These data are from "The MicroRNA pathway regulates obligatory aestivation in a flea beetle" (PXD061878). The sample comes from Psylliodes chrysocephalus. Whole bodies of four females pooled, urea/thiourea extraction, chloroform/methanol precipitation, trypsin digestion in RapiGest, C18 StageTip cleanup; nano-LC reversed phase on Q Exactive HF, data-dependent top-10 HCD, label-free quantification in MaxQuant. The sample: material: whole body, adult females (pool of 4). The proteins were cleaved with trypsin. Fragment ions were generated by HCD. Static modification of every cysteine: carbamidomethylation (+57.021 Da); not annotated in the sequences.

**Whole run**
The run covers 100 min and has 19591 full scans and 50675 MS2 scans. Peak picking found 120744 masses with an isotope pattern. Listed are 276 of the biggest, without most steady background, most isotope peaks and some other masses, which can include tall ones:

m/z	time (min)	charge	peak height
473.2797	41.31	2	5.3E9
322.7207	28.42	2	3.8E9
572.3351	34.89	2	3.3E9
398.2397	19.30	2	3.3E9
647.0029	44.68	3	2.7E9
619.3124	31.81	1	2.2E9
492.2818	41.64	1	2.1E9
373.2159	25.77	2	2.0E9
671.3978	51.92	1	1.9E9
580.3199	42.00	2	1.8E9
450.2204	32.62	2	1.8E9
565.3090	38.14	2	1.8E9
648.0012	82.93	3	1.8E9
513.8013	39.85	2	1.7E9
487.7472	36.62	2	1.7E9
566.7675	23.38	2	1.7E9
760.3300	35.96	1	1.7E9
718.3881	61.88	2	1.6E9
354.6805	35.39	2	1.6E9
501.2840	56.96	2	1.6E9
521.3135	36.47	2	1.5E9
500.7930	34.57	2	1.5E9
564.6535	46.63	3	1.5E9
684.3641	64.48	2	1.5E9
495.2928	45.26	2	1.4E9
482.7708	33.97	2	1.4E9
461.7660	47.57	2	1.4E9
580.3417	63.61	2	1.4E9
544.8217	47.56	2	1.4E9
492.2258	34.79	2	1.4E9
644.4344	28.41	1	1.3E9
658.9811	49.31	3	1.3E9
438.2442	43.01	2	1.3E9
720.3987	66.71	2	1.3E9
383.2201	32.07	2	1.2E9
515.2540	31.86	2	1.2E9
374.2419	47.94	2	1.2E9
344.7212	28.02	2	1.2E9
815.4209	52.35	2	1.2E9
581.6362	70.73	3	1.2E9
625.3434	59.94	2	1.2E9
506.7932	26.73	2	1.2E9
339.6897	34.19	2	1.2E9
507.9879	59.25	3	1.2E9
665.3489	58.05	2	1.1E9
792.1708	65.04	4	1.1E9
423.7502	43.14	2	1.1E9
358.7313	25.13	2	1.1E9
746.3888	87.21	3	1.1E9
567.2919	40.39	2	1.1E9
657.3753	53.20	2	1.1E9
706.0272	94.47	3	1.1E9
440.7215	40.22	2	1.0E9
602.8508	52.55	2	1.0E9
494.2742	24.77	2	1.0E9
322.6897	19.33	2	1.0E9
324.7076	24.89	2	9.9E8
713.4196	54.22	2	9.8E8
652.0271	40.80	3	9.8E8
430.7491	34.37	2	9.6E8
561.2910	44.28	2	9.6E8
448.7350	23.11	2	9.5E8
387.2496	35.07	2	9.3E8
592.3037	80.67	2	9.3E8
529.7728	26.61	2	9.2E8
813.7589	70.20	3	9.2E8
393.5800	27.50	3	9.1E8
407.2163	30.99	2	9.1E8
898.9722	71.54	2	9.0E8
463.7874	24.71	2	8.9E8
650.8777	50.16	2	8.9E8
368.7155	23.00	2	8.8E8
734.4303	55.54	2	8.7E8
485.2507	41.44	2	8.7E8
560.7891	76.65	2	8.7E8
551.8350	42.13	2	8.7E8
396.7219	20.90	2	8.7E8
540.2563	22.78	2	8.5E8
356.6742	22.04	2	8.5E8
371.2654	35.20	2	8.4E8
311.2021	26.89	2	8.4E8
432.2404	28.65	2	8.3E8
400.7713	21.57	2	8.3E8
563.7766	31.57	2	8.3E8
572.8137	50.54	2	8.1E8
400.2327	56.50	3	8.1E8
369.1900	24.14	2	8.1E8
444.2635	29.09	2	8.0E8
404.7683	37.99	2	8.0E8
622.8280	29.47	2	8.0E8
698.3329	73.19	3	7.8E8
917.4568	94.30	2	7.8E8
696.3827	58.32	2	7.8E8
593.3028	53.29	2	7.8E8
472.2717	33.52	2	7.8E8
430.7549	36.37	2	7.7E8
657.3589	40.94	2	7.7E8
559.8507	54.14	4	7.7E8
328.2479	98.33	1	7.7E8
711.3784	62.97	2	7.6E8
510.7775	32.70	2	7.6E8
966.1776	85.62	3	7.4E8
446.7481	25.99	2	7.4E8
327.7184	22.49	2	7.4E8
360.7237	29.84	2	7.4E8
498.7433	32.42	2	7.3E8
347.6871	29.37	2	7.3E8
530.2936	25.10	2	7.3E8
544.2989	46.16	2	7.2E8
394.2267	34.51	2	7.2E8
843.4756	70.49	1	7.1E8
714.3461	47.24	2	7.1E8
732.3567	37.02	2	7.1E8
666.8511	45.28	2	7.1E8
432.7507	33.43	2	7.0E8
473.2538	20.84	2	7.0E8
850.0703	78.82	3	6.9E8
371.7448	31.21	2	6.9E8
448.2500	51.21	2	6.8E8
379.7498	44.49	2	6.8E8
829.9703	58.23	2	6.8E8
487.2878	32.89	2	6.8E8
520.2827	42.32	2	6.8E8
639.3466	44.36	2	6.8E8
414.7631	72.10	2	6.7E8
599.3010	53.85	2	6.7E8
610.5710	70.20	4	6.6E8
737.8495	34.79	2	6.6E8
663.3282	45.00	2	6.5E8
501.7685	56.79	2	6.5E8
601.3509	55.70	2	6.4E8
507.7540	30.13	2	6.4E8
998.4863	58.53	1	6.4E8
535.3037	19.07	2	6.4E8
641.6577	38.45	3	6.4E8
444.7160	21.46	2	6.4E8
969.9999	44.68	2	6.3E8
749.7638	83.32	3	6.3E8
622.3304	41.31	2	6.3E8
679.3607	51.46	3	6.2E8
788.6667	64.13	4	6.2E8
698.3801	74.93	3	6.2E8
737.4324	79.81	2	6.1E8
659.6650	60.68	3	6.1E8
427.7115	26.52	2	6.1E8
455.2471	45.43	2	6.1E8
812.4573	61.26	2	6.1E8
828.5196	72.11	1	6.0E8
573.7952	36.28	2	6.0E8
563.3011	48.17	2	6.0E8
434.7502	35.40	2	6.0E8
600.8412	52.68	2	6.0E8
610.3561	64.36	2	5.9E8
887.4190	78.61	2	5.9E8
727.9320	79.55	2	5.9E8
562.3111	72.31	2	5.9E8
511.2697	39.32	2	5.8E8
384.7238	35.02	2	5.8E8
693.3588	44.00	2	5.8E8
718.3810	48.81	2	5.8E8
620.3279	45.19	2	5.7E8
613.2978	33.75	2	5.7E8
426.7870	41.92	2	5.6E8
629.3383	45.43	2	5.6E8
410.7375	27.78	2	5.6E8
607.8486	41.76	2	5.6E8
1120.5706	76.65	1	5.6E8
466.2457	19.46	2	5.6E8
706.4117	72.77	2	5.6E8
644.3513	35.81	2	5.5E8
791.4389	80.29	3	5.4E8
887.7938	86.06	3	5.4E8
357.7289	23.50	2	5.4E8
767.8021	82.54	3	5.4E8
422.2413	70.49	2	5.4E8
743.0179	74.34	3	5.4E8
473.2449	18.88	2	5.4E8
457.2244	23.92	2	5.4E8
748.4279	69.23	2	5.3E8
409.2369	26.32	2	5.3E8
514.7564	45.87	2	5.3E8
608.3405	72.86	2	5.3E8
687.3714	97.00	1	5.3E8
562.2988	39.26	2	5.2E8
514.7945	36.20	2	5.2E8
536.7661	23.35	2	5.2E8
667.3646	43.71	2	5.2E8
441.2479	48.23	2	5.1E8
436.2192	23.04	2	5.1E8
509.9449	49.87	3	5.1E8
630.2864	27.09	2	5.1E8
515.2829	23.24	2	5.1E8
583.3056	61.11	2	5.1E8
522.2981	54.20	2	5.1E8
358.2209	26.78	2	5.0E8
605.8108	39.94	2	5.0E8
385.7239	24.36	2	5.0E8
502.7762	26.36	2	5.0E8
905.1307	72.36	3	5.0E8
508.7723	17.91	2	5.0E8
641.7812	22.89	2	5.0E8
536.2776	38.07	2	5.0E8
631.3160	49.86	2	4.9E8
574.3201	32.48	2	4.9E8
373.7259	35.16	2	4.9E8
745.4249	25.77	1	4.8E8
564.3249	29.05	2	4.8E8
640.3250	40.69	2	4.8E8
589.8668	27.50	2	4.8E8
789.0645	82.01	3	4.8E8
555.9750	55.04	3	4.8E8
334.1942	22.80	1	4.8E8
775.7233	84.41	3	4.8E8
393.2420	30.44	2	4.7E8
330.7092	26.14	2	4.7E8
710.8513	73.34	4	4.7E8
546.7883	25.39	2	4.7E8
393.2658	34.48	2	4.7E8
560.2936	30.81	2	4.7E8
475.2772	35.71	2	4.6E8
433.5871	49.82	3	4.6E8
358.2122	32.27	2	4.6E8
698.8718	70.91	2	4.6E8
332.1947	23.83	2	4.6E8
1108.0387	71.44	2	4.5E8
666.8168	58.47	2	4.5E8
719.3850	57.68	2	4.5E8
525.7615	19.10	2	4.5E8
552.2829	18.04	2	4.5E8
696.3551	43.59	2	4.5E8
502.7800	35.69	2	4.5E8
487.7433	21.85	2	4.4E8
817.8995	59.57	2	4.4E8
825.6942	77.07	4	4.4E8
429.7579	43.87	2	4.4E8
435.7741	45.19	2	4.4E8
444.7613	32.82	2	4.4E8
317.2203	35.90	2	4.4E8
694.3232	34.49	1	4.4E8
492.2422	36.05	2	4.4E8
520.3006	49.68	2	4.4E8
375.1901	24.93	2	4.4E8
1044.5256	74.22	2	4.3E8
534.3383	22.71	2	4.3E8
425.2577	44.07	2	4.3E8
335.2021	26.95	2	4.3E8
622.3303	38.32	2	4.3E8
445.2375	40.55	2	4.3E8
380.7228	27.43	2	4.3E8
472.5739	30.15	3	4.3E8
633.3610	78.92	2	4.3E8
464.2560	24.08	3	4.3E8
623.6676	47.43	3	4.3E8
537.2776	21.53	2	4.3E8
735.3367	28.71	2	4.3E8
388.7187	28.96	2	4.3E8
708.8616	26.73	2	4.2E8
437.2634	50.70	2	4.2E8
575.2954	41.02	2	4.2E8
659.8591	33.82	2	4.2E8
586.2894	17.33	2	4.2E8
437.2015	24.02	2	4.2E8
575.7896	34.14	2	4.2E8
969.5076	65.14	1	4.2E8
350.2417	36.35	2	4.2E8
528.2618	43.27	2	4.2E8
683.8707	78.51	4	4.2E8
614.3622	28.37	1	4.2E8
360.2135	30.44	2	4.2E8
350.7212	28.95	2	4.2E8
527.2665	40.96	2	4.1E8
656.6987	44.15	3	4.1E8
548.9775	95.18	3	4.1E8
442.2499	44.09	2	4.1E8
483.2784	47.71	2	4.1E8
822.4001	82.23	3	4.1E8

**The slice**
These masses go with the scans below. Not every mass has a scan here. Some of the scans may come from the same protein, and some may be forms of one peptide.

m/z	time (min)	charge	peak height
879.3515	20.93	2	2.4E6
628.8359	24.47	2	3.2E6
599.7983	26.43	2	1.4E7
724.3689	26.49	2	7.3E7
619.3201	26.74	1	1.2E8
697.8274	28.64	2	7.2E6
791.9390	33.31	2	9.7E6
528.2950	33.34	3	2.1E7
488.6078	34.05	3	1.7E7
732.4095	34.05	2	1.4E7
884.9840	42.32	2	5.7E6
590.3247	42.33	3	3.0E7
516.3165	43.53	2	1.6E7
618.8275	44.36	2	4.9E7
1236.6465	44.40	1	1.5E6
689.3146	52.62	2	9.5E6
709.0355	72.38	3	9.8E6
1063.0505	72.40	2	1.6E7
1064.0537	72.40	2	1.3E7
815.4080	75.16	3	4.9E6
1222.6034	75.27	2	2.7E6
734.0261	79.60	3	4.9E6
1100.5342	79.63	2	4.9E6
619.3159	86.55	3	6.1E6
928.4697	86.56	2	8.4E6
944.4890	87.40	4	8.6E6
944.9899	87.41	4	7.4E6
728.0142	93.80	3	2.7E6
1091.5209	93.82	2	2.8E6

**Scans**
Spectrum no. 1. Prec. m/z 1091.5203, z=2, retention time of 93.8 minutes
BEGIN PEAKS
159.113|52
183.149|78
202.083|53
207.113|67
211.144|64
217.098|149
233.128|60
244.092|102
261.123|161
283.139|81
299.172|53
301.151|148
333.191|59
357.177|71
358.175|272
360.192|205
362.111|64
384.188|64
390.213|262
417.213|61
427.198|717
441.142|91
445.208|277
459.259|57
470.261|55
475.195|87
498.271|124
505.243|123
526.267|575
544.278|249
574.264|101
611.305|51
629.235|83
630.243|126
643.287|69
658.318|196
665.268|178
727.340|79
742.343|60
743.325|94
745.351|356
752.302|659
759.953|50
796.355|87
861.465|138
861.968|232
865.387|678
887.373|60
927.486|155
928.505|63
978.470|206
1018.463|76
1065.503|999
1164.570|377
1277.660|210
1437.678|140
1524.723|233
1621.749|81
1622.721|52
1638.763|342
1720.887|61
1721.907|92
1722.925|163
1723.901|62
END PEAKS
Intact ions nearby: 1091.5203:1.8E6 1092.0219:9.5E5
Top candidate: (pyro)-QVFSVNSCLVSILSCDGWK (confident)
Protein: Indole-3-acetaldehyde oxidase (PSYICH_LOCUS2280, A0A9P0CKE7)
Matched peaks:
ion	m/z
int NS	202.08
int SVN-H2O	283.14
int SVN	301.15
y2	333.19
b3	358.18
int NSC	362.11
y3	390.21
a4	417.21
b4-H2O	427.20
b4	445.21
int NSCL	475.20
y4	505.24
b5-H2O	526.27
b5	544.28
b6	658.32
y5	665.27
b7-H2O	727.34
b7	745.35
y6	752.30
y7	865.39
b8-H2O	887.37
y8	978.47
b9	1018.46
y9	1065.50
y10	1164.57
y11	1277.66
y12	1437.68
y13	1524.72
y14-NH3	1621.75
y14	1638.76

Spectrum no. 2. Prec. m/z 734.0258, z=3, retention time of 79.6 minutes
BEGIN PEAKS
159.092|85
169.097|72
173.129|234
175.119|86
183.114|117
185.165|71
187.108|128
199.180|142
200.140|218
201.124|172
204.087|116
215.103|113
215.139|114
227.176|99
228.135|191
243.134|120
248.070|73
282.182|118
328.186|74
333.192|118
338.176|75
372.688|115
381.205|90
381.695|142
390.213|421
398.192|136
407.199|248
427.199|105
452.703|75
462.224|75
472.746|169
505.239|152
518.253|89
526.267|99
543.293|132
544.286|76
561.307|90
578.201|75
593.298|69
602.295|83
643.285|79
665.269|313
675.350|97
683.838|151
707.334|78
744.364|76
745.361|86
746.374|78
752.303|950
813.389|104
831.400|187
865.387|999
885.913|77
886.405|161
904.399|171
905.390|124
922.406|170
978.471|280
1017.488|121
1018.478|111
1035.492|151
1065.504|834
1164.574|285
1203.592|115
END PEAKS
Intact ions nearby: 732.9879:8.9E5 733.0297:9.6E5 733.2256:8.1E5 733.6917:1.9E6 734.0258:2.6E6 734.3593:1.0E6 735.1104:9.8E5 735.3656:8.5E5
Top candidate: QVFSVNSCLVSILSCDGWK as its M+1 isotope (confident)
Protein: Indole-3-acetaldehyde oxidase (PSYICH_LOCUS2280, A0A9P0CKE7)
Matched peaks:
ion	m/z
imm. W	159.09
int SV-H2O	169.10
int SI-CO	173.13
int SI-H2O	183.11
int SV	187.11
int IL-CO	199.18
a2	200.14
int SI	201.12
int IL	227.18
b2	228.14
int SC	248.07
y2	333.19
y3	390.21
y4	505.24
b5-H2O	543.29
b5	561.31
y5	665.27
b6	675.35
b7-H2O	744.36
b7-NH3	745.36
y6	752.30
y7	865.39
b8-H2O	904.40
b8-NH3	905.39
b8	922.41
y8	978.47
b9-H2O	1017.49
b9-NH3	1018.48
b9	1035.49
y9	1065.50
y10	1164.57
b11-H2O	1203.59

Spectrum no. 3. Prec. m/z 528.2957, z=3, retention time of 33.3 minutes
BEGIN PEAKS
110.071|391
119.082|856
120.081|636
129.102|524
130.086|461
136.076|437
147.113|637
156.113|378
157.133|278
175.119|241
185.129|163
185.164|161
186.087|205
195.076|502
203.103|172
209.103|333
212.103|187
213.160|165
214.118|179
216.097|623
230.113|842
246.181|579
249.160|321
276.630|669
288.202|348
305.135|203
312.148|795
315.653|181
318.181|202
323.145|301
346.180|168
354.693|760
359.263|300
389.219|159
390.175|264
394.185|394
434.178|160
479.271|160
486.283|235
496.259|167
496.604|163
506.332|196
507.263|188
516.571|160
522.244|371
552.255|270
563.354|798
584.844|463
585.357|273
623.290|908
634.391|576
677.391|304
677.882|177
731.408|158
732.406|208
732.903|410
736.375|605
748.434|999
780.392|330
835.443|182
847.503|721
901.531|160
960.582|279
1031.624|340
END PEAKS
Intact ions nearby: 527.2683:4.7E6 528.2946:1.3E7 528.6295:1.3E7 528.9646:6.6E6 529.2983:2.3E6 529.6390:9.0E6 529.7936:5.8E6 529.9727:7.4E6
Top candidate: TQNAHAIVNAGFLVK (confident)
Protein: Indole-3-acetaldehyde oxidase (PSYICH_LOCUS2280, A0A9P0CKE7)
Matched peaks:
ion	m/z
imm. H	110.07
imm. F	120.08
y1-H2O	129.10
y1-NH3	130.09
y1	147.11
int AI-CO	157.13
int AI	185.13
int IV-CO	185.16
int NA	186.09
int AH	209.10
b2-H2O	212.10
int IV	213.16
int VN	214.12
b2	230.11
y2	246.18
b5++	276.63
b6++	312.15
int GFL	318.18
int NAH	323.15
y3	359.26
int AGFL	389.22
int NAGF	390.18
int NAHA	394.19
y4	506.33
b5	552.26
y5	563.35
y11++	584.84
b6	623.29
y6	634.39
y13++	677.39
y7-NH3	731.41
y14-NH3++	732.90
b7	736.38
y7	748.43
b8	835.44
y8	847.50
y9	960.58
y10	1031.62

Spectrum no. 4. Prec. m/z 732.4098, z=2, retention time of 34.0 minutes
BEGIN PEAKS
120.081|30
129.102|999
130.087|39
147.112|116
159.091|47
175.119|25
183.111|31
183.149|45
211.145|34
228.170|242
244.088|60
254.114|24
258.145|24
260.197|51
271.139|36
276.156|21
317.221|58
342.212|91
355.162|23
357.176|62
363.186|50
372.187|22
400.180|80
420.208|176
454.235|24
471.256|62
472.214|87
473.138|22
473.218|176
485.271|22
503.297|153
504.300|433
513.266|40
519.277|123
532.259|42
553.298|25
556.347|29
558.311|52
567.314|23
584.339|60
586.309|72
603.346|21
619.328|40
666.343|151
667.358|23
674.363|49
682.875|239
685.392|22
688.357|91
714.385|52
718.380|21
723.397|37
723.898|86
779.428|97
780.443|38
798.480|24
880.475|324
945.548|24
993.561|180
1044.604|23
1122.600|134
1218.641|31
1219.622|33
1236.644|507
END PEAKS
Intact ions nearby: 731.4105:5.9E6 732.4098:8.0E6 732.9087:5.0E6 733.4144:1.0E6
Top candidate: VKNEITLFVGSEK (confident)
Protein: Indole-3-acetaldehyde oxidase (PSYICH_LOCUS2280, A0A9P0CKE7)
Matched peaks:
ion	m/z
imm. F	120.08
y1-H2O	129.10
y1-NH3	130.09
y1	147.11
b2-NH3	211.15
b2	228.17
y2-H2O	258.15
y2	276.16
b3	342.21
int NEI	357.18
y3	363.19
int KNE	372.19
y4	420.21
b4	471.26
int KNEI	485.27
y5	519.28
a5	556.35
b5-NH3	567.31
b5	584.34
y6	666.34
y12-NH3++	674.36
y12++	682.88
b6	685.39
prec-H2O++	723.40
prec-NH3++	723.90
y7	779.43
y8	880.48
y9	993.56
b9	1044.60
y10	1122.60
y11-H2O	1218.64
y11-NH3	1219.62
y11	1236.64

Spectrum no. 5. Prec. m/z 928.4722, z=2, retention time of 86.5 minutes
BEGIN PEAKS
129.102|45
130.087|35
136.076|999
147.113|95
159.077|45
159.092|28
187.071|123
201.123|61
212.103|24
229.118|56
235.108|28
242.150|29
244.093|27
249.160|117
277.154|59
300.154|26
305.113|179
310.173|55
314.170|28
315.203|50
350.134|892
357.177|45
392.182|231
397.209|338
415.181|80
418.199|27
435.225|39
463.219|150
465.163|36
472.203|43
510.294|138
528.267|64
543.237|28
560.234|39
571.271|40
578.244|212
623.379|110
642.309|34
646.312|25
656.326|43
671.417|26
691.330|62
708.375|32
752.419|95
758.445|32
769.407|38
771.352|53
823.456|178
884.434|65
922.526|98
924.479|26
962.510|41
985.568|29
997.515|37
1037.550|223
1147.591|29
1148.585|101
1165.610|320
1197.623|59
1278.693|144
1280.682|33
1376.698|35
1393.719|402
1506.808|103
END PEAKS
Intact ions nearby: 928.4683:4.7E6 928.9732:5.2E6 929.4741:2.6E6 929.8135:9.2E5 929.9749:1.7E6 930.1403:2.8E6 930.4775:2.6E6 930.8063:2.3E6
Top candidate: DAYIDIQDVAELISYK (confident)
Protein: Indole-3-acetaldehyde oxidase (PSYICH_LOCUS2280, A0A9P0CKE7)
Matched peaks:
ion	m/z
y1-H2O	129.10
y1-NH3	130.09
imm. Y	136.08
y1	147.11
a2	159.08
b2	187.07
int IS	201.12
int ID	229.12
int AY	235.11
int IQ	242.15
int QD	244.09
int YI-CO	249.16
int YI	277.15
int VAE	300.15
y2	310.17
int AEL	314.17
b3	350.13
int DIQ	357.18
int YID	392.18
y3	397.21
int DVAE	415.18
a4	435.23
b4	463.22
int DIQD	472.20
y4	510.29
b5-H2O	560.23
b5	578.24
y5	623.38
b6	691.33
y6	752.42
y7	823.46
y8	922.53
y9	1037.55
y10-H2O	1147.59
y10-NH3	1148.59
y10	1165.61
y11	1278.69
y12-NH3	1376.70
y12	1393.72
y13	1506.81

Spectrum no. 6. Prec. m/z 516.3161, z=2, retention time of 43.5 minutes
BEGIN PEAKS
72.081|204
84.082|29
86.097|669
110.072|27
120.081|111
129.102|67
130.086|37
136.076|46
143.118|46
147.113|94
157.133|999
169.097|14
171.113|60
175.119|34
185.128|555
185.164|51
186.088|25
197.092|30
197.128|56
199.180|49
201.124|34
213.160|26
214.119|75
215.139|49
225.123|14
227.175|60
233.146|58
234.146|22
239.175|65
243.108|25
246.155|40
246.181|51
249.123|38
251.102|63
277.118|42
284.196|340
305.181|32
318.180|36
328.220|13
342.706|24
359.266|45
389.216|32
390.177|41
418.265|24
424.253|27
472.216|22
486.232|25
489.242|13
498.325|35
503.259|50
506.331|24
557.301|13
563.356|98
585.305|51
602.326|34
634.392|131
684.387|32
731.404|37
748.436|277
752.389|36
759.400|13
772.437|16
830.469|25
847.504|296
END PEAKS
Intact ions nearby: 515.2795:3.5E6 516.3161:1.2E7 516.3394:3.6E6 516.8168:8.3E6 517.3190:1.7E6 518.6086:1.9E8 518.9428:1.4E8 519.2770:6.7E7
Relative to scan 3, this peptide measures about 551.25 Da lighter. Recurring here: that scan's y1, y2, y3, y4, y5, y6, y7 and y8. Moved by the same mass: that scan's b7 to 185.13 (b2 here), b8 to 284.20 (b3 here).
Top candidate: AIVNAGFLVK (confident)
Protein: Indole-3-acetaldehyde oxidase (PSYICH_LOCUS2280, A0A9P0CKE7)
Matched peaks:
ion	m/z
imm. V	72.08
imm. K-NH3	84.08
imm. L/I	86.10
imm. F	120.08
y1-H2O	129.10
y1-NH3	130.09
y1	147.11
a2	157.13
b2	185.13
int IV-CO	185.16
int NA	186.09
int IV	213.16
int VN	214.12
int NAG	243.11
y2	246.18
b3	284.20
int GFL	318.18
y3	359.27
int AGFL	389.22
int NAGF	390.18
y8++	424.25
y4	506.33
y5	563.36
y6	634.39
y7-NH3	731.40
y7	748.44
y8-NH3	830.47
y8	847.50

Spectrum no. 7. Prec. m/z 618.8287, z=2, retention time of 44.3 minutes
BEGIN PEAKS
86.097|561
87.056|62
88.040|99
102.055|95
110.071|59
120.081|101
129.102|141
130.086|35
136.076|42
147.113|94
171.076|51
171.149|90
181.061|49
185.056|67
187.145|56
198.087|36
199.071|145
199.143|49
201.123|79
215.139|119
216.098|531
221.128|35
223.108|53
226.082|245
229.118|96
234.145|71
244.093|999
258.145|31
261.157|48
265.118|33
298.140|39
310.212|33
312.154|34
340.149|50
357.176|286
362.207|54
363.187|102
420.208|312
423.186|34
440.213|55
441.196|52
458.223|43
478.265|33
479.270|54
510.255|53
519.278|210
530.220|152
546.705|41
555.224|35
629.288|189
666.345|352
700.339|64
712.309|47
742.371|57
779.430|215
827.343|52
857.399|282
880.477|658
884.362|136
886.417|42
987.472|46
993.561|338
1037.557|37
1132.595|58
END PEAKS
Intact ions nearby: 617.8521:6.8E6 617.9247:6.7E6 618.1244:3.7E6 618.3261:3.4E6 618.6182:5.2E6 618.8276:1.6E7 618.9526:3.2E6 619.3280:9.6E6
Relative to scan 4, the neutral mass is about 227.16 Da lighter. Shared peaks include scan 4's y1, y3, y4, y5, y6, y7, y8 and y9. Moved by the same mass: scan 4's b4 to 244.09 (b2 here), b5 to 357.18 (b3 here), b6 to 458.22 (b4 here).
Top candidate: NEITLFVGSEK (confident)
Protein: Indole-3-acetaldehyde oxidase (PSYICH_LOCUS2280, A0A9P0CKE7)
Matched peaks:
ion	m/z
imm. L/I	86.10
a1	87.06
imm. E	102.06
imm. F	120.08
y1-H2O	129.10
y1-NH3	130.09
y1	147.11
int IT-CO	187.15
int IT	215.14
a2	216.10
b2-H2O	226.08
b2	244.09
y2-H2O	258.15
b3-NH3	340.15
b3	357.18
int TLF	362.21
y3	363.19
y4	420.21
b4-H2O	440.21
b4-NH3	441.20
b4	458.22
y5	519.28
y6	666.35
y7	779.43
y8	880.48
y9	993.56

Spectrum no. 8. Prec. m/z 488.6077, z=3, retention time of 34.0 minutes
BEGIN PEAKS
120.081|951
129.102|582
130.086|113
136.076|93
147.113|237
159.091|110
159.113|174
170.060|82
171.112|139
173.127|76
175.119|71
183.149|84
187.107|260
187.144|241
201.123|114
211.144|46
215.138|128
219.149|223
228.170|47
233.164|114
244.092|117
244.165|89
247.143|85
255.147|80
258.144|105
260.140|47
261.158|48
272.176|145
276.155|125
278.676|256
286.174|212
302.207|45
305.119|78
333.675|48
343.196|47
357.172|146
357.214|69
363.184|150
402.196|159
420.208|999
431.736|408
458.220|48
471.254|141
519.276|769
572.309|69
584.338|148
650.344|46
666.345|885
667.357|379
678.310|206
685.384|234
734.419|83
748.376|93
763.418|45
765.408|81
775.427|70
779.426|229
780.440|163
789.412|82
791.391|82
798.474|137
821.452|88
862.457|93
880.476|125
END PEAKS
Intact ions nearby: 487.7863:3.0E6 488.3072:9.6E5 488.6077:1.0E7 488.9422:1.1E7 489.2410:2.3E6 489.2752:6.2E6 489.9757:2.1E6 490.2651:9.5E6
The same neutral mass as scan 4, at another charge and at about the same time. Recurring here: that scan's y1, y2, y3, y4, y5, y6, y7 and y8.
Top candidate: VKNEITLFVGSEK (confident)
Protein: Indole-3-acetaldehyde oxidase (PSYICH_LOCUS2280, A0A9P0CKE7)
Matched peaks:
ion	m/z
imm. F	120.08
y1-H2O	129.10
y1-NH3	130.09
y1	147.11
int IT-CO	187.14
b2-NH3	211.14
int IT	215.14
int FV-CO	219.15
b2	228.17
int LF-CO	233.16
int NE	244.09
int FV	247.14
y2-H2O	258.14
y5++	260.14
int LF	261.16
y2	276.16
y6++	333.68
b6++	343.20
y3	363.18
y4-H2O	402.20
y4	420.21
y8-H2O++	431.74
int NEIT	458.22
b4	471.25
y5	519.28
b5	584.34
b12-H2O++	650.34
y6	666.35
b6	685.38
y7	779.43
b7	798.47
y8-H2O	862.46
y8	880.48

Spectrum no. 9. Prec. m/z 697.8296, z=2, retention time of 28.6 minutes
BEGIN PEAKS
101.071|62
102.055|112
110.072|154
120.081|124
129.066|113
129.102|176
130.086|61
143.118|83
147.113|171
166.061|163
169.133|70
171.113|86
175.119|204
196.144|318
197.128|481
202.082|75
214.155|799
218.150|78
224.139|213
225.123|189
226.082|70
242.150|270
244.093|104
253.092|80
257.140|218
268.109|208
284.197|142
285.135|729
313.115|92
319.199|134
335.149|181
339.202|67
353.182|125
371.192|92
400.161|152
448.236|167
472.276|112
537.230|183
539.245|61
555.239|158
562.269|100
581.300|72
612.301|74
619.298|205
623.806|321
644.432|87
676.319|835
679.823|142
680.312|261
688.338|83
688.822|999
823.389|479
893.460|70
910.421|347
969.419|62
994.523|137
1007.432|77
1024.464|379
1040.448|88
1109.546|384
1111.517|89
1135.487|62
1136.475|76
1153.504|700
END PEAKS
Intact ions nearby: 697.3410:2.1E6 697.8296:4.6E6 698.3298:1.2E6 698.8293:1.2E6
Top candidate: QIENSFGGNICR (tentative); or QIENSFGGNLCR (tentative)
Protein: Indole-3-acetaldehyde oxidase (PSYICH_LOCUS2280, A0A9P0CKE7)
Matched peaks (first sequence):
ion	m/z
a1	101.07
imm. E	102.06
imm. F	120.08
y1	175.12
int NS	202.08
a2	214.16
b2-H2O	224.14
b2-NH3	225.12
int EN-H2O	226.08
b2	242.15
int EN	244.09
y2	335.15
b3-H2O	353.18
b3	371.19
y3	448.24
b5-NH3	555.24
y5	619.30
y6	676.32
prec-H2O++	688.82
y7	823.39
y8	910.42
y9-NH3	1007.43
y9	1024.46
y10-H2O	1135.49
y10-NH3	1136.48
y10	1153.50
Probable co-eluting peptide: FHDTANFLETAK (2+, m/z 697.34): y1 147.11, y2 218.15, b2 285.14, y3 319.20, b3 400.16, y9 994.52, y10 1109.55

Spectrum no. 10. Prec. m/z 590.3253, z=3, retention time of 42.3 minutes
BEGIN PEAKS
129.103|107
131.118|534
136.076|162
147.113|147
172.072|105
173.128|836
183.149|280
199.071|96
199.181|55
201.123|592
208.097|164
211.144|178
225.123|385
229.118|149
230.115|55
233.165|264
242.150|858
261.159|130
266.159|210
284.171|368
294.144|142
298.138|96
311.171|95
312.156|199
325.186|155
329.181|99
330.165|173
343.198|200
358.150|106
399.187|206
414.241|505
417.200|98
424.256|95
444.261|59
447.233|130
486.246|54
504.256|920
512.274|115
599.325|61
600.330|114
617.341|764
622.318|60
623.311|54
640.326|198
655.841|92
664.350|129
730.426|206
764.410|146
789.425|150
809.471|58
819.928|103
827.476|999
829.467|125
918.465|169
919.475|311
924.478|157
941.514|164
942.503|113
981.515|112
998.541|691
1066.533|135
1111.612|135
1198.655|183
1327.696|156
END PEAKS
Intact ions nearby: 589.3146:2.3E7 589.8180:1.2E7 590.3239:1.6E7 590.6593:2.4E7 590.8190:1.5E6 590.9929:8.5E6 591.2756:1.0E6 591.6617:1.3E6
Top candidate: IQTVESIGNPLIGYHK (confident)
Protein: Indole-3-acetaldehyde oxidase (PSYICH_LOCUS2280, A0A9P0CKE7)
Matched peaks:
ion	m/z
y1-H2O	129.10
imm. Y	136.08
y1	147.11
int GN	172.07
int TV-CO	173.13
int PL-CO	183.15
int TV	201.12
int PL	211.14
b2-NH3	225.12
int VE	229.12
int QT	230.12
b2	242.15
y2-H2O	266.16
y2	284.17
int QTV-H2O	311.17
int TVE-H2O	312.16
b3-H2O	325.19
int QTV	329.18
int TVE	330.17
b3	343.20
int GYH	358.15
y7++	414.24
int TVES	417.20
b4-H2O	424.26
y3	447.23
y4-H2O	486.25
y4	504.26
y5	617.34
b6-H2O	640.33
y12-NH3++	655.84
y12++	664.35
y6	730.43
y14++	764.41
y15-NH3++	819.93
y7	827.48
b9-H2O	924.48
y8	941.51
y9-NH3	981.52
y9	998.54
y10	1111.61
y11	1198.66
y12	1327.70

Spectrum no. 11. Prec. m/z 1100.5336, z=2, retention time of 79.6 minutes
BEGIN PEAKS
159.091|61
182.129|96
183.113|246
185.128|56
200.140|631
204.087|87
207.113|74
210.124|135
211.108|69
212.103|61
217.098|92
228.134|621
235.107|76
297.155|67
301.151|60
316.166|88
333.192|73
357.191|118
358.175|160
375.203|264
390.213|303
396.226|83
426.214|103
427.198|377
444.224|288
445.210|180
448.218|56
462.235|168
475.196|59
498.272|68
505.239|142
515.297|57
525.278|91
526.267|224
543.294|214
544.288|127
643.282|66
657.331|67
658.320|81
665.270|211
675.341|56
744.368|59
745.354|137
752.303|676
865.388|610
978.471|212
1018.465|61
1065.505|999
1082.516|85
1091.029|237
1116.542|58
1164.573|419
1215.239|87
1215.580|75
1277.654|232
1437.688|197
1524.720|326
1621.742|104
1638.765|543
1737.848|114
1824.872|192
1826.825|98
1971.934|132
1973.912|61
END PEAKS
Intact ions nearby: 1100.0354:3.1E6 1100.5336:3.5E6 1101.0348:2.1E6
Top candidate: QVFSVNSCLVSILSCDGWK as its M+1 isotope (confident)
Protein: Indole-3-acetaldehyde oxidase (PSYICH_LOCUS2280, A0A9P0CKE7)
Matched peaks:
ion	m/z
imm. W	159.09
a2	200.14
int FS-CO	207.11
b2-H2O	210.12
b2-NH3	211.11
int FS-H2O	217.10
b2	228.13
int FS	235.11
int SVN	301.15
y2-NH3	316.17
y2	333.19
b3-H2O	357.19
b3-NH3	358.18
b3	375.20
y3	390.21
b4-H2O	444.22
b4-NH3	445.21
int FSVN	448.22
b4	462.24
int NSCL	475.20
y4	505.24
b5-H2O	543.29
b6-H2O	657.33
b6-NH3	658.32
y5	665.27
b6	675.34
b7-H2O	744.37
b7-NH3	745.35
y6	752.30
y7	865.39
y8	978.47
b9-NH3	1018.47
y9	1065.51
prec-H2O++	1091.03
b10-H2O	1116.54
y10	1164.57
y11	1277.65
y12	1437.69
y13	1524.72
y14-NH3	1621.74
y14	1638.77
y16	1824.87
y17	1971.93

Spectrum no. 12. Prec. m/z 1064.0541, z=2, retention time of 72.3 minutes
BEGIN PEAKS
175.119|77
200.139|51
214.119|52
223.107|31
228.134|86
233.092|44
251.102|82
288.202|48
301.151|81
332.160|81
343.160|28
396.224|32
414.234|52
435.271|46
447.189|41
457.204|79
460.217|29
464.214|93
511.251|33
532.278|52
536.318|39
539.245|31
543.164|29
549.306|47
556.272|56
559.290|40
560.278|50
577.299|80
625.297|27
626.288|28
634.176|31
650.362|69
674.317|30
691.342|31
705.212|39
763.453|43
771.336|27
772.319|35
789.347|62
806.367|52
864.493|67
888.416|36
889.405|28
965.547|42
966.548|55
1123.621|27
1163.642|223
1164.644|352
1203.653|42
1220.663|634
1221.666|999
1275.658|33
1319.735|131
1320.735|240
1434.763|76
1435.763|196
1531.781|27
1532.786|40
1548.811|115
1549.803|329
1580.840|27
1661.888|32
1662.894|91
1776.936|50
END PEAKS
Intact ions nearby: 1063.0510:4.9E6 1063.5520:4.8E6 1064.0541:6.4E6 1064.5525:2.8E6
Top candidate: YSVNLNDVGPTTTLNTFLR as its M+2 isotope (confident)
Protein: Indole-3-acetaldehyde oxidase (PSYICH_LOCUS2280, A0A9P0CKE7)
Matched peaks:
ion	m/z
y1	175.12
int NL-CO	200.14
int VN	214.12
a2	223.11
int NL	228.13
b2-H2O	233.09
b2	251.10
y2	288.20
int SVN	301.15
b3-H2O	332.16
int LND	343.16
int SVNL	414.23
y3	435.27
b4-NH3	447.19
int NLND	457.20
b4	464.21
y4	536.32
a5	549.31
b5-H2O	559.29
b5	577.30
y5	650.36
b6-NH3	674.32
b6	691.34
y6	763.45
b7-NH3	789.35
b7	806.37
y7	864.49
b8-NH3	888.42
y8	965.55
y8 isotope	966.55
y10	1163.64
y10 isotope	1164.64
y11	1220.66
y11 isotope	1221.67
y12	1319.74
y12 isotope	1320.74
y13	1434.76
y13 isotope	1435.76
y14-NH3	1531.78
y14-NH3 isotope	1532.79
y14	1548.81
y14 isotope	1549.80
y15	1661.89
y15 isotope	1662.89

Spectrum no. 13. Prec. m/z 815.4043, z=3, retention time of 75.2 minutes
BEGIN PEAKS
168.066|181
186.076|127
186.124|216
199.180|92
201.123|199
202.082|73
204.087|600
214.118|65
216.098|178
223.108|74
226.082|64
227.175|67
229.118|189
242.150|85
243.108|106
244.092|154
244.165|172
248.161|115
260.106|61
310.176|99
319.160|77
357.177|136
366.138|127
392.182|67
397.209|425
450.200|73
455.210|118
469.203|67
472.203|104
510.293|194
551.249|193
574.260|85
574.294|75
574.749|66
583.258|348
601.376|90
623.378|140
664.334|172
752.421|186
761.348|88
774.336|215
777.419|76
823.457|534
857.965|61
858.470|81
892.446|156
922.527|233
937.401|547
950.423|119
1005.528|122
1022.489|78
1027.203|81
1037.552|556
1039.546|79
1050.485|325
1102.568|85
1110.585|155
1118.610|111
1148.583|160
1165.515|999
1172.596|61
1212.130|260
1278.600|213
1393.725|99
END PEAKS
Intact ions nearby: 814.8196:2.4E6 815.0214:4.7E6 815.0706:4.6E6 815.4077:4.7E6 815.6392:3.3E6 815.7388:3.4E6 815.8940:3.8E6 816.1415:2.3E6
Top candidate: TNTDRDAYIDIQDVAELISYK as its M+1 isotope (confident)
Protein: Indole-3-acetaldehyde oxidase (PSYICH_LOCUS2280, A0A9P0CKE7)
Matched peaks:
ion	m/z
int LI-CO	199.18
int IS	201.12
b2	216.10
int LI	227.18
int ID	229.12
int IQ	242.15
int QD	244.09
y2	310.18
int DIQ	357.18
int YID	392.18
y3	397.21
b8++	469.20
int DIQD	472.20
y4	510.29
b10-H2O++	574.26
b10-NH3++	574.75
b10++	583.26
y5	623.38
y6	752.42
b13++	761.35
b7	774.34
y7	823.46
y8	922.53
b8	937.40
a9	1022.49
y9	1037.55
b9	1050.49
y10-NH3	1148.58
b10	1165.52
b11	1278.60
y12	1393.73

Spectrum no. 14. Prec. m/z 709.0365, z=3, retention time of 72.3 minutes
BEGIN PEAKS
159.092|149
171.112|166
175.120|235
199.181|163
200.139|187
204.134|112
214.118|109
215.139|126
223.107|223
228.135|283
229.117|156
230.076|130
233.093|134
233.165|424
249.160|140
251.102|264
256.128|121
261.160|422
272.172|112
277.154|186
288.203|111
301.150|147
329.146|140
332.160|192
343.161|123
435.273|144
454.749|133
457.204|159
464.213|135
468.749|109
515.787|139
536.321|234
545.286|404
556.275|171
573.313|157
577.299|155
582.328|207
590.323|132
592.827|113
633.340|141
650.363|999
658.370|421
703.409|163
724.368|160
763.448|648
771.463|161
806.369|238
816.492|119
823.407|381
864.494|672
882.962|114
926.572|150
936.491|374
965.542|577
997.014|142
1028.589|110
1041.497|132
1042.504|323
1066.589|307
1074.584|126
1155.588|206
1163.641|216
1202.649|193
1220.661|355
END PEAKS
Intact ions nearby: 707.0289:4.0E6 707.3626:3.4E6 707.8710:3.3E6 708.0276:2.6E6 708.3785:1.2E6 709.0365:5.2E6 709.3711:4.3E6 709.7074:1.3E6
Top candidate: YSVNLNDVGPTTTLNTFLR (confident)
Protein: Indole-3-acetaldehyde oxidase (PSYICH_LOCUS2280, A0A9P0CKE7)
Matched peaks:
ion	m/z
y1	175.12
int NL-CO	200.14
int VN	214.12
int TL	215.14
a2	223.11
int NL	228.14
int ND	230.08
b2-H2O	233.09
int FL-CO	233.17
b2	251.10
int GPT	256.13
int FL	261.16
y2	288.20
int SVN	301.15
int NDV	329.15
b3-H2O	332.16
int LND	343.16
y3	435.27
int NLND	457.20
b4	464.21
y4	536.32
b5	577.30
y10++	582.33
y5-NH3	633.34
y5	650.36
y6	763.45
b7	806.37
y7	864.49
y8	965.54
b10-H2O	1041.50
y9	1066.59
y10	1163.64
y11-H2O	1202.65
y11	1220.66

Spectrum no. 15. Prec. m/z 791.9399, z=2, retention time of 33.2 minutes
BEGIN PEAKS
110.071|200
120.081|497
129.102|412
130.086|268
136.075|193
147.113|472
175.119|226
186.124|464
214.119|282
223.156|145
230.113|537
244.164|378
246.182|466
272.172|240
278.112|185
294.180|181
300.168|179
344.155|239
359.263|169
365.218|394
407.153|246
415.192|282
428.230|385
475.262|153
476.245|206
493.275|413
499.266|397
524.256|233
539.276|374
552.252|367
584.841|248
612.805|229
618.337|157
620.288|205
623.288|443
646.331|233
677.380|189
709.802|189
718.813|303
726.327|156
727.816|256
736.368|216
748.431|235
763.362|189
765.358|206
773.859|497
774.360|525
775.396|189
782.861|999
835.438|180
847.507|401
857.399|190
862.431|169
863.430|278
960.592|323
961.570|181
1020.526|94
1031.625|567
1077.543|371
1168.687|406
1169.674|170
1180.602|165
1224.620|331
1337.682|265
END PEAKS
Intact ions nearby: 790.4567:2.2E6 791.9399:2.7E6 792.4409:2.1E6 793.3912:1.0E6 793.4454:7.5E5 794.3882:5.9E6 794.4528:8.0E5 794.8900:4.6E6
Same neutral mass as scan 3, in a different charge state and at about the same time. Shared peaks include that scan's y2, y3, y7, y8, y9, y10, y11++ and y13++.
Top candidate: TQNAHAIVNAGFLVK (confident)
Protein: Indole-3-acetaldehyde oxidase (PSYICH_LOCUS2280, A0A9P0CKE7)
Matched peaks:
ion	m/z
imm. H	110.07
imm. F	120.08
y1-H2O	129.10
y1-NH3	130.09
y1	147.11
int VN-CO	186.12
int VN	214.12
b2	230.11
y2	246.18
b3	344.16
y3	359.26
b4	415.19
a5	524.26
b11++	539.28
b5	552.25
y11++	584.84
b12++	612.81
b6	623.29
y13++	677.38
b7	736.37
y7	748.43
b8	835.44
y8	847.51
y9	960.59
b10	1020.53
y10	1031.63
b11	1077.54
y11	1168.69
b12	1224.62
b13	1337.68

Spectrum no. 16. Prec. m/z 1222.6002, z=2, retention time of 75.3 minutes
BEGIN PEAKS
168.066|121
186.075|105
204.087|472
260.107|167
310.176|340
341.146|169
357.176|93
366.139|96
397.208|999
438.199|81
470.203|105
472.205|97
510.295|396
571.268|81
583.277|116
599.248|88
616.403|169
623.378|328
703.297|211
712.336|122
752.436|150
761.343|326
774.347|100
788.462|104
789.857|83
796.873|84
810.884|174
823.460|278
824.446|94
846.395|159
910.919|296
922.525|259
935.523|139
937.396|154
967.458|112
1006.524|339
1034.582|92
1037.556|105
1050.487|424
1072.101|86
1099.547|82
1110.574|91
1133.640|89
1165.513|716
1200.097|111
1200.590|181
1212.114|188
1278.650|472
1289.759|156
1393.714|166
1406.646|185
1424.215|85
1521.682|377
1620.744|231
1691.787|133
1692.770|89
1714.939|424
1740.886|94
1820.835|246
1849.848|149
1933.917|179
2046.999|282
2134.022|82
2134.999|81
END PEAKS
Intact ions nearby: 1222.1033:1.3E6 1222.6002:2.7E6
Top candidate: TNTDRDAYIDIQDVAELISYK as its M+1 isotope (confident)
Protein: Indole-3-acetaldehyde oxidase (PSYICH_LOCUS2280, A0A9P0CKE7)
Matched peaks:
ion	m/z
y2	310.18
int DIQ	357.18
y3	397.21
int DIQD	472.21
y4	510.30
y5	623.38
b6	703.30
b13++	761.34
b7	774.35
b14++	810.88
y7	823.46
b15++	846.40
b16++	910.92
y8	922.53
b8	937.40
b17++	967.46
y17++	1006.52
y9	1037.56
b9	1050.49
b10	1165.51
y12	1393.71
b12	1406.65
b13	1521.68
b14	1620.74
b15	1691.79
y15	1740.89
b16	1820.84
b17	1933.92
b18	2047.00
b19	2134.02

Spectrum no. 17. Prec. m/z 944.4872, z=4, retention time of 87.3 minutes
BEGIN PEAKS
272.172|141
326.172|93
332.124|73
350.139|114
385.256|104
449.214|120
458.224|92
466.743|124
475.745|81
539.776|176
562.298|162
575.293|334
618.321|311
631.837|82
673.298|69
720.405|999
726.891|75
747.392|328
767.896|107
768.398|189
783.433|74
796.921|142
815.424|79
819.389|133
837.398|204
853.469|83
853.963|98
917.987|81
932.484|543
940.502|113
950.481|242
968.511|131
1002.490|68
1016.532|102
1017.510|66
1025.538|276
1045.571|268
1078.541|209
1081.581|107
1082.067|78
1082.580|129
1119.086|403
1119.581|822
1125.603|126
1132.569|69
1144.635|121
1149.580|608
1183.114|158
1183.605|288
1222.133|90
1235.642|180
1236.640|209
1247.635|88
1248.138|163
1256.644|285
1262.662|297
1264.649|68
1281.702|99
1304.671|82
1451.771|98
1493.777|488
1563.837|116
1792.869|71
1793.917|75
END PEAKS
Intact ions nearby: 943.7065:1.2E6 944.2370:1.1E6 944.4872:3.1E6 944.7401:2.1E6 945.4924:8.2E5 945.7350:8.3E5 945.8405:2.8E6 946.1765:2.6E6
Top candidate: KLYDDTTLQAIFDSLNTELVPDHVLPDPSITFR as its M+1 isotope (confident)
Protein: Indole-3-acetaldehyde oxidase (PSYICH_LOCUS2280, A0A9P0CKE7)
Matched peaks:
ion	m/z
int LPD	326.17
int VPDH	449.21
int LNTE	458.22
y8++	466.74
b8++	475.75
b9++	539.78
int PDHVL	562.30
b10++	575.29
b11++	631.84
y6	720.41
y13++	747.39
y14++	796.92
b7-H2O	819.39
b7	837.40
y15++	853.47
y15++ isotope	853.96
y16++	917.99
y8	932.48
b8	950.48
y17++	968.51
y18-H2O++	1016.53
y18++	1025.54
y9	1045.57
b9	1078.54
y19++	1082.07
y20++	1125.60
b10-NH3	1132.57
y10	1144.64
b10	1149.58
y21++	1183.11
y21++ isotope	1183.61
y22-H2O++	1247.64
y22-NH3++	1248.14
y22++	1256.64
b11	1262.66
y11	1281.70
y23-NH3++	1304.67
y13	1493.78

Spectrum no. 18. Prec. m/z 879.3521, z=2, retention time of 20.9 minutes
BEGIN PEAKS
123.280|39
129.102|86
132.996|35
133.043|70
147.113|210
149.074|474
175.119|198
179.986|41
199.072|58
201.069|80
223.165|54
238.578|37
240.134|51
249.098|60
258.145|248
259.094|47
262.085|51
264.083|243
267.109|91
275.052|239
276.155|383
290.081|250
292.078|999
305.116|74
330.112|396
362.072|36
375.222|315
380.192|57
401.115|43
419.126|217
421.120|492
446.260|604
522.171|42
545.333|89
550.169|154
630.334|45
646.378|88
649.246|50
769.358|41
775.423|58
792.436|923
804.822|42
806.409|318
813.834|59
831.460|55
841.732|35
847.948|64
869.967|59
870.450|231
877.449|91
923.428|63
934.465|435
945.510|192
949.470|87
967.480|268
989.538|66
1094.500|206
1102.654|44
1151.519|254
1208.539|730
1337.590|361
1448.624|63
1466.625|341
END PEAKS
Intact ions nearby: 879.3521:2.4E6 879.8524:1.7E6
Top candidate: MCEEGGCGACTVAVEK (confident)
Protein: Indole-3-acetaldehyde oxidase (PSYICH_LOCUS2280, A0A9P0CKE7)
Matched peaks:
ion	m/z
y1-H2O	129.10
imm. C(cam)	133.04
y1	147.11
y2-H2O	258.15
int EE	259.09
int CT	262.09
a2	264.08
y2	276.16
int CE	290.08
b2	292.08
y3	375.22
int CEE-H2O	401.12
int CEE	419.13
b3	421.12
y4	446.26
a4	522.17
y5	545.33
b4	550.17
y6	646.38
y15-H2O++	804.82
y7	806.41
y15++	813.83
y8	877.45
y9	934.47
y10	1094.50
y11	1151.52
y12	1208.54
y13	1337.59
y14-H2O	1448.62
y14	1466.63

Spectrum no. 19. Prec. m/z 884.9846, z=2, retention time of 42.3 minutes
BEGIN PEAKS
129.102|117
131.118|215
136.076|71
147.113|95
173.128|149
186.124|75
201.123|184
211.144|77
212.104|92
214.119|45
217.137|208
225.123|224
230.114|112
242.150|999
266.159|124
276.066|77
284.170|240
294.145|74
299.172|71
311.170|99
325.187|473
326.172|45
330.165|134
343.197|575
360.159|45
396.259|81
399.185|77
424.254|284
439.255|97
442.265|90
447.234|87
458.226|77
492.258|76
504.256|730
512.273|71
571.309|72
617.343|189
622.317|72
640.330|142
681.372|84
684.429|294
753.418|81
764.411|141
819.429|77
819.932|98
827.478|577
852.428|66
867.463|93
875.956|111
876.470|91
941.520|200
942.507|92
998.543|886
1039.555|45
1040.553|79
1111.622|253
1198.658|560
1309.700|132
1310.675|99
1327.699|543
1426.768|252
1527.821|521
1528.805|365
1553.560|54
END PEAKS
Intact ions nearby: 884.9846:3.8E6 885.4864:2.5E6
The same neutral mass as scan 10, at another charge and at about the same time. Shared peaks include that scan's y5, y7, y8, y9, y10, y11, y12 and y14++.
Top candidate: IQTVESIGNPLIGYHK (confident)
Protein: Indole-3-acetaldehyde oxidase (PSYICH_LOCUS2280, A0A9P0CKE7)
Matched peaks:
ion	m/z
y1-H2O	129.10
imm. Y	136.08
y1	147.11
int TV-CO	173.13
int TV	201.12
int PL	211.14
int NP	212.10
b2-NH3	225.12
int QT	230.11
b2	242.15
y2-H2O	266.16
y2	284.17
b3-H2O	325.19
b3-NH3	326.17
int TVE	330.17
b3	343.20
b4-H2O	424.25
b4	442.27
y3	447.23
int QTVE	458.23
y4	504.26
b5	571.31
y5	617.34
b6-H2O	640.33
int PLIGYH	681.37
b7-H2O	753.42
y14++	764.41
y15-H2O++	819.43
y15-NH3++	819.93
y7	827.48
prec-NH3++	876.47
y8	941.52
y9	998.54
y10	1111.62
y11	1198.66
y12-H2O	1309.70
y12-NH3	1310.68
y12	1327.70
y13	1426.77
y14	1527.82

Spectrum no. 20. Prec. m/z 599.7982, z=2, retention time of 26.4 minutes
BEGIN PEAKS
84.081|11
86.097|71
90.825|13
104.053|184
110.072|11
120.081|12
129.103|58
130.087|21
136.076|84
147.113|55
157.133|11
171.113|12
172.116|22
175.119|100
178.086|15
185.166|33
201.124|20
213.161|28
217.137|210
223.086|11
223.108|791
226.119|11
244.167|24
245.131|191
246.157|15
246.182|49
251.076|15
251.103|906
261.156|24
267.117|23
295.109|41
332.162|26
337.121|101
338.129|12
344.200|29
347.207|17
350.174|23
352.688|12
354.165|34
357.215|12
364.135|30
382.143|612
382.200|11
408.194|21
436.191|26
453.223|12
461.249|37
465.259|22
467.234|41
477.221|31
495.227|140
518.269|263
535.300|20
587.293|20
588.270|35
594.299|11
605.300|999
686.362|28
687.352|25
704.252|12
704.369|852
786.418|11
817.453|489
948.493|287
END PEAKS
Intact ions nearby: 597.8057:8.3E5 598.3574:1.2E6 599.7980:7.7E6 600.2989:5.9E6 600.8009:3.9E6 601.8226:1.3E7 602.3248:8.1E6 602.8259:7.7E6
Top candidate: SYMLVSGNTAR (confident)
Protein: Indole-3-acetaldehyde oxidase (PSYICH_LOCUS2280, A0A9P0CKE7)
Matched peaks:
ion	m/z
imm. L/I	86.10
imm. M	104.05
imm. Y	136.08
y1	175.12
int LV-CO	185.17
int LV	213.16
int ML-CO	217.14
a2	223.11
int ML	245.13
y2	246.16
b2	251.10
int YM-CO	267.12
int YM	295.11
int MLV	344.20
y3	347.21
y7++	352.69
int LVSG	357.22
b3-H2O	364.14
b3	382.14
int YML	408.19
y4	461.25
a4	467.23
b4-H2O	477.22
b4	495.23
y5	518.27
y6-H2O	587.29
y6-NH3	588.27
b5	594.30
y6	605.30
y7-H2O	686.36
y7	704.37
y8	817.45
y9	948.49

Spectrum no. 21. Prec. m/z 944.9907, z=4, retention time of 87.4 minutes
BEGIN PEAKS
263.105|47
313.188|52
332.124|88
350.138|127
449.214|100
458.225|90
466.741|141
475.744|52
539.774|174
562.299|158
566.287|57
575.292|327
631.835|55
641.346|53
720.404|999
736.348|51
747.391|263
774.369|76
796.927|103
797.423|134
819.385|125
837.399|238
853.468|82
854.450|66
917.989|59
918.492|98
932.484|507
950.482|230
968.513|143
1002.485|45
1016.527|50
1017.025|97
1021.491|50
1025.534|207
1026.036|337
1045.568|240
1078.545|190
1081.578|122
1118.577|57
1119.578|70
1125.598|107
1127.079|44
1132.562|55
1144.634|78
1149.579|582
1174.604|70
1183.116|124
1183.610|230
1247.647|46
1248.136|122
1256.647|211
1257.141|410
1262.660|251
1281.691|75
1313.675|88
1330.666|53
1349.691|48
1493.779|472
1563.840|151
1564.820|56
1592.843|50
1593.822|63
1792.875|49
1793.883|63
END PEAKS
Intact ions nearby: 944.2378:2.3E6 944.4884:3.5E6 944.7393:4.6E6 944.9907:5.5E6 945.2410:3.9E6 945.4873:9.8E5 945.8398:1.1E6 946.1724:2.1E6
Top candidate: KLYDDTTLQAIFDSLNTELVPDHVLPDPSITFR as its M+3 isotope (confident)
Protein: Indole-3-acetaldehyde oxidase (PSYICH_LOCUS2280, A0A9P0CKE7)
Matched peaks:
ion	m/z
int FD	263.11
int LQA	313.19
int VPDH	449.21
int LNTE	458.23
y8++	466.74
b8++	475.74
b9++	539.77
int PDHVL	562.30
b10-H2O++	566.29
b10++	575.29
b11++	631.84
y11++	641.35
y6	720.40
b6	736.35
y13++	747.39
y14++	796.93
y14++ isotope	797.42
b7-H2O	819.39
b7	837.40
y15++	853.47
y16++	917.99
y16++ isotope	918.49
y8	932.48
b8	950.48
y17++	968.51
y18-H2O++	1016.53
y18-NH3++	1017.03
y18++	1025.53
y18++ isotope	1026.04
y9	1045.57
b9	1078.55
y20++	1125.60
b10-NH3	1132.56
y10	1144.63
b10	1149.58
y22-NH3++	1248.14
y22++	1256.65
y22++ isotope	1257.14
b11	1262.66
y11	1281.69
y13	1493.78
y14	1592.84

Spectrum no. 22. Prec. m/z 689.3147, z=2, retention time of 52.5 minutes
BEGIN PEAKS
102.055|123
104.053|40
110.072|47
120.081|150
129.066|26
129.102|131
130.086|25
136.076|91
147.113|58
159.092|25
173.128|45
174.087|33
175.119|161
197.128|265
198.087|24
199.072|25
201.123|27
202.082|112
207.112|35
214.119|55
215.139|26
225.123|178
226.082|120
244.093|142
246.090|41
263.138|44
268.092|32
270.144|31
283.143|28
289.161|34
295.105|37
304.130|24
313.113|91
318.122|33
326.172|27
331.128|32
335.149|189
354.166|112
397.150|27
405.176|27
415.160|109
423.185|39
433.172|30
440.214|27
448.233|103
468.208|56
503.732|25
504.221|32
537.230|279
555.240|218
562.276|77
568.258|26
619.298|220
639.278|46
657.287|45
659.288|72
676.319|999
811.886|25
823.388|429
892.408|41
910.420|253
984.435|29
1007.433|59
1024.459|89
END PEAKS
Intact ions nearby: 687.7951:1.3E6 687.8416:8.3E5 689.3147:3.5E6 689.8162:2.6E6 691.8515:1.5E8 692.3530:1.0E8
Top candidate: (pyro)-QIENSFGGNICR (tentative); or (pyro)-QIENSFGGNLCR (tentative)
Protein: Indole-3-acetaldehyde oxidase (PSYICH_LOCUS2280, A0A9P0CKE7)
Matched peaks (first sequence):
ion	m/z
imm. E	102.06
imm. F	120.08
int NS-CO	174.09
y1	175.12
a2	197.13
int NS	202.08
b2-H2O	207.11
b2	225.12
int EN-H2O	226.08
int EN	244.09
y2-NH3	318.12
a3	326.17
y2	335.15
b3	354.17
a4	440.21
y3	448.23
b4	468.21
y9-H2O++	503.73
y9-NH3++	504.22
b5-H2O	537.23
b5	555.24
y4	562.28
y5	619.30
y6-NH3	659.29
y6	676.32
y7	823.39
y8-H2O	892.41
y8	910.42
y9-NH3	1007.43
y9	1024.46

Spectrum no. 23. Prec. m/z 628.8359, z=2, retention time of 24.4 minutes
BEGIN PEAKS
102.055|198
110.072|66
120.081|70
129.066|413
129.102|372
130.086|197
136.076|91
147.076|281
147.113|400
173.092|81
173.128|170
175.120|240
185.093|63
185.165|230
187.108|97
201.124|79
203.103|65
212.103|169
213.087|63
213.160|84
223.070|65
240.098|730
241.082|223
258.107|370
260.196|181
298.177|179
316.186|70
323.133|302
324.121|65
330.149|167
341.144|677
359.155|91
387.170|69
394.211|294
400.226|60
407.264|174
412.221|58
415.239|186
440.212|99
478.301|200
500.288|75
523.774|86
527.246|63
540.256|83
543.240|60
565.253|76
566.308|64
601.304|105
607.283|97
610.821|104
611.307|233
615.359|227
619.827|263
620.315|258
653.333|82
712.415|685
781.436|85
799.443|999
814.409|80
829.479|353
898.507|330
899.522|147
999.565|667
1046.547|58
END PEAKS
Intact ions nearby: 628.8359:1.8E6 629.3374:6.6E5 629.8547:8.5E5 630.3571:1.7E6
Top candidate: EQTVSPHAFLK (confident)
Protein: Indole-3-acetaldehyde oxidase (PSYICH_LOCUS2280, A0A9P0CKE7)
Matched peaks:
ion	m/z
a1	102.06
imm. H	110.07
imm. F	120.08
y1-H2O	129.10
y1-NH3	130.09
y1	147.11
int TV-CO	173.13
int SP	185.09
int VS	187.11
int TV	201.12
b2-H2O	240.10
b2-NH3	241.08
b2	258.11
y2	260.20
b3-H2O	341.14
b3	359.16
y7++	400.23
y3	407.26
b4-H2O	440.21
y4	478.30
y9++	500.29
b5-H2O	527.25
int PHAFL	566.31
y5	615.36
prec-H2O++	619.83
prec-NH3++	620.32
y6	712.42
y7-H2O	781.44
y7	799.44
y8	898.51
y9	999.57

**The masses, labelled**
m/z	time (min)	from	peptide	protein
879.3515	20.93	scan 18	MCEEGGCGACTVAVEK	Indole-3-acetaldehyde oxidase (A0A9P0CKE7)
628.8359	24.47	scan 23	EQTVSPHAFLK	Indole-3-acetaldehyde oxidase (A0A9P0CKE7)
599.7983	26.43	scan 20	SYMLVSGNTAR	Indole-3-acetaldehyde oxidase (A0A9P0CKE7)
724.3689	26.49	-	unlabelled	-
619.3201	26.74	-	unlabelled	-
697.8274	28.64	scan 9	QIENSFGGNICR (I or L uncertain)	Indole-3-acetaldehyde oxidase (A0A9P0CKE7)
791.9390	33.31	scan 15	TQNAHAIVNAGFLVK	Indole-3-acetaldehyde oxidase (A0A9P0CKE7)
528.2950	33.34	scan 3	TQNAHAIVNAGFLVK	Indole-3-acetaldehyde oxidase (A0A9P0CKE7)
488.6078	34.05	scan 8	VKNEITLFVGSEK	Indole-3-acetaldehyde oxidase (A0A9P0CKE7)
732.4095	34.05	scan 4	VKNEITLFVGSEK	Indole-3-acetaldehyde oxidase (A0A9P0CKE7)
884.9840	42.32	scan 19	IQTVESIGNPLIGYHK	Indole-3-acetaldehyde oxidase (A0A9P0CKE7)
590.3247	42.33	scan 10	IQTVESIGNPLIGYHK	Indole-3-acetaldehyde oxidase (A0A9P0CKE7)
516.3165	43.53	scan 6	AIVNAGFLVK	Indole-3-acetaldehyde oxidase (A0A9P0CKE7)
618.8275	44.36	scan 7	NEITLFVGSEK	Indole-3-acetaldehyde oxidase (A0A9P0CKE7)
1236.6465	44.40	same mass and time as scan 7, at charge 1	NEITLFVGSEK	Indole-3-acetaldehyde oxidase (A0A9P0CKE7)
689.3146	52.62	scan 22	(pyro)-QIENSFGGNICR (I or L uncertain)	Indole-3-acetaldehyde oxidase (A0A9P0CKE7)
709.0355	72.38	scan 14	YSVNLNDVGPTTTLNTFLR	Indole-3-acetaldehyde oxidase (A0A9P0CKE7)
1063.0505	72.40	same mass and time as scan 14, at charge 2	YSVNLNDVGPTTTLNTFLR	Indole-3-acetaldehyde oxidase (A0A9P0CKE7)
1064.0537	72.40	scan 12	YSVNLNDVGPTTTLNTFLR as its M+2 isotope	Indole-3-acetaldehyde oxidase (A0A9P0CKE7)
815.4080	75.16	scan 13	TNTDRDAYIDIQDVAELISYK as its M+1 isotope	Indole-3-acetaldehyde oxidase (A0A9P0CKE7)
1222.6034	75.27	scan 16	TNTDRDAYIDIQDVAELISYK as its M+1 isotope	Indole-3-acetaldehyde oxidase (A0A9P0CKE7)
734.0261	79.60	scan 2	QVFSVNSCLVSILSCDGWK as its M+1 isotope	Indole-3-acetaldehyde oxidase (A0A9P0CKE7)
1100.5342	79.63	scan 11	QVFSVNSCLVSILSCDGWK as its M+1 isotope	Indole-3-acetaldehyde oxidase (A0A9P0CKE7)
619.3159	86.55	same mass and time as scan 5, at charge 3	DAYIDIQDVAELISYK	Indole-3-acetaldehyde oxidase (A0A9P0CKE7)
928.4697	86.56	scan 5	DAYIDIQDVAELISYK	Indole-3-acetaldehyde oxidase (A0A9P0CKE7)
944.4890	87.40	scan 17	KLYDDTTLQAIFDSLNTELVPDHVLPDPSITFR as its M+1 isotope	Indole-3-acetaldehyde oxidase (A0A9P0CKE7)
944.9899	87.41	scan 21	KLYDDTTLQAIFDSLNTELVPDHVLPDPSITFR as its M+3 isotope	Indole-3-acetaldehyde oxidase (A0A9P0CKE7)
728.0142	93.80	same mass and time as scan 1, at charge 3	(pyro)-QVFSVNSCLVSILSCDGWK	Indole-3-acetaldehyde oxidase (A0A9P0CKE7)
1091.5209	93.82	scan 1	(pyro)-QVFSVNSCLVSILSCDGWK	Indole-3-acetaldehyde oxidase (A0A9P0CKE7)

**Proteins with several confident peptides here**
- Scans 1, 2, 3, 4, 5, 6, 7, 8, 9, 10, 11, 12, 13, 14, 15, 16, 17, 18, 19, 20, 21, 22 and 23: 14 peptides of Indole-3-acetaldehyde oxidase (PSYICH_LOCUS2280, A0A9P0CKE7). These scans cover residues 3-34, 45-60, 67-101, 138-149, 224-234, 239-259, 350-360, 391-405 and 439-471 of its 1249 residues.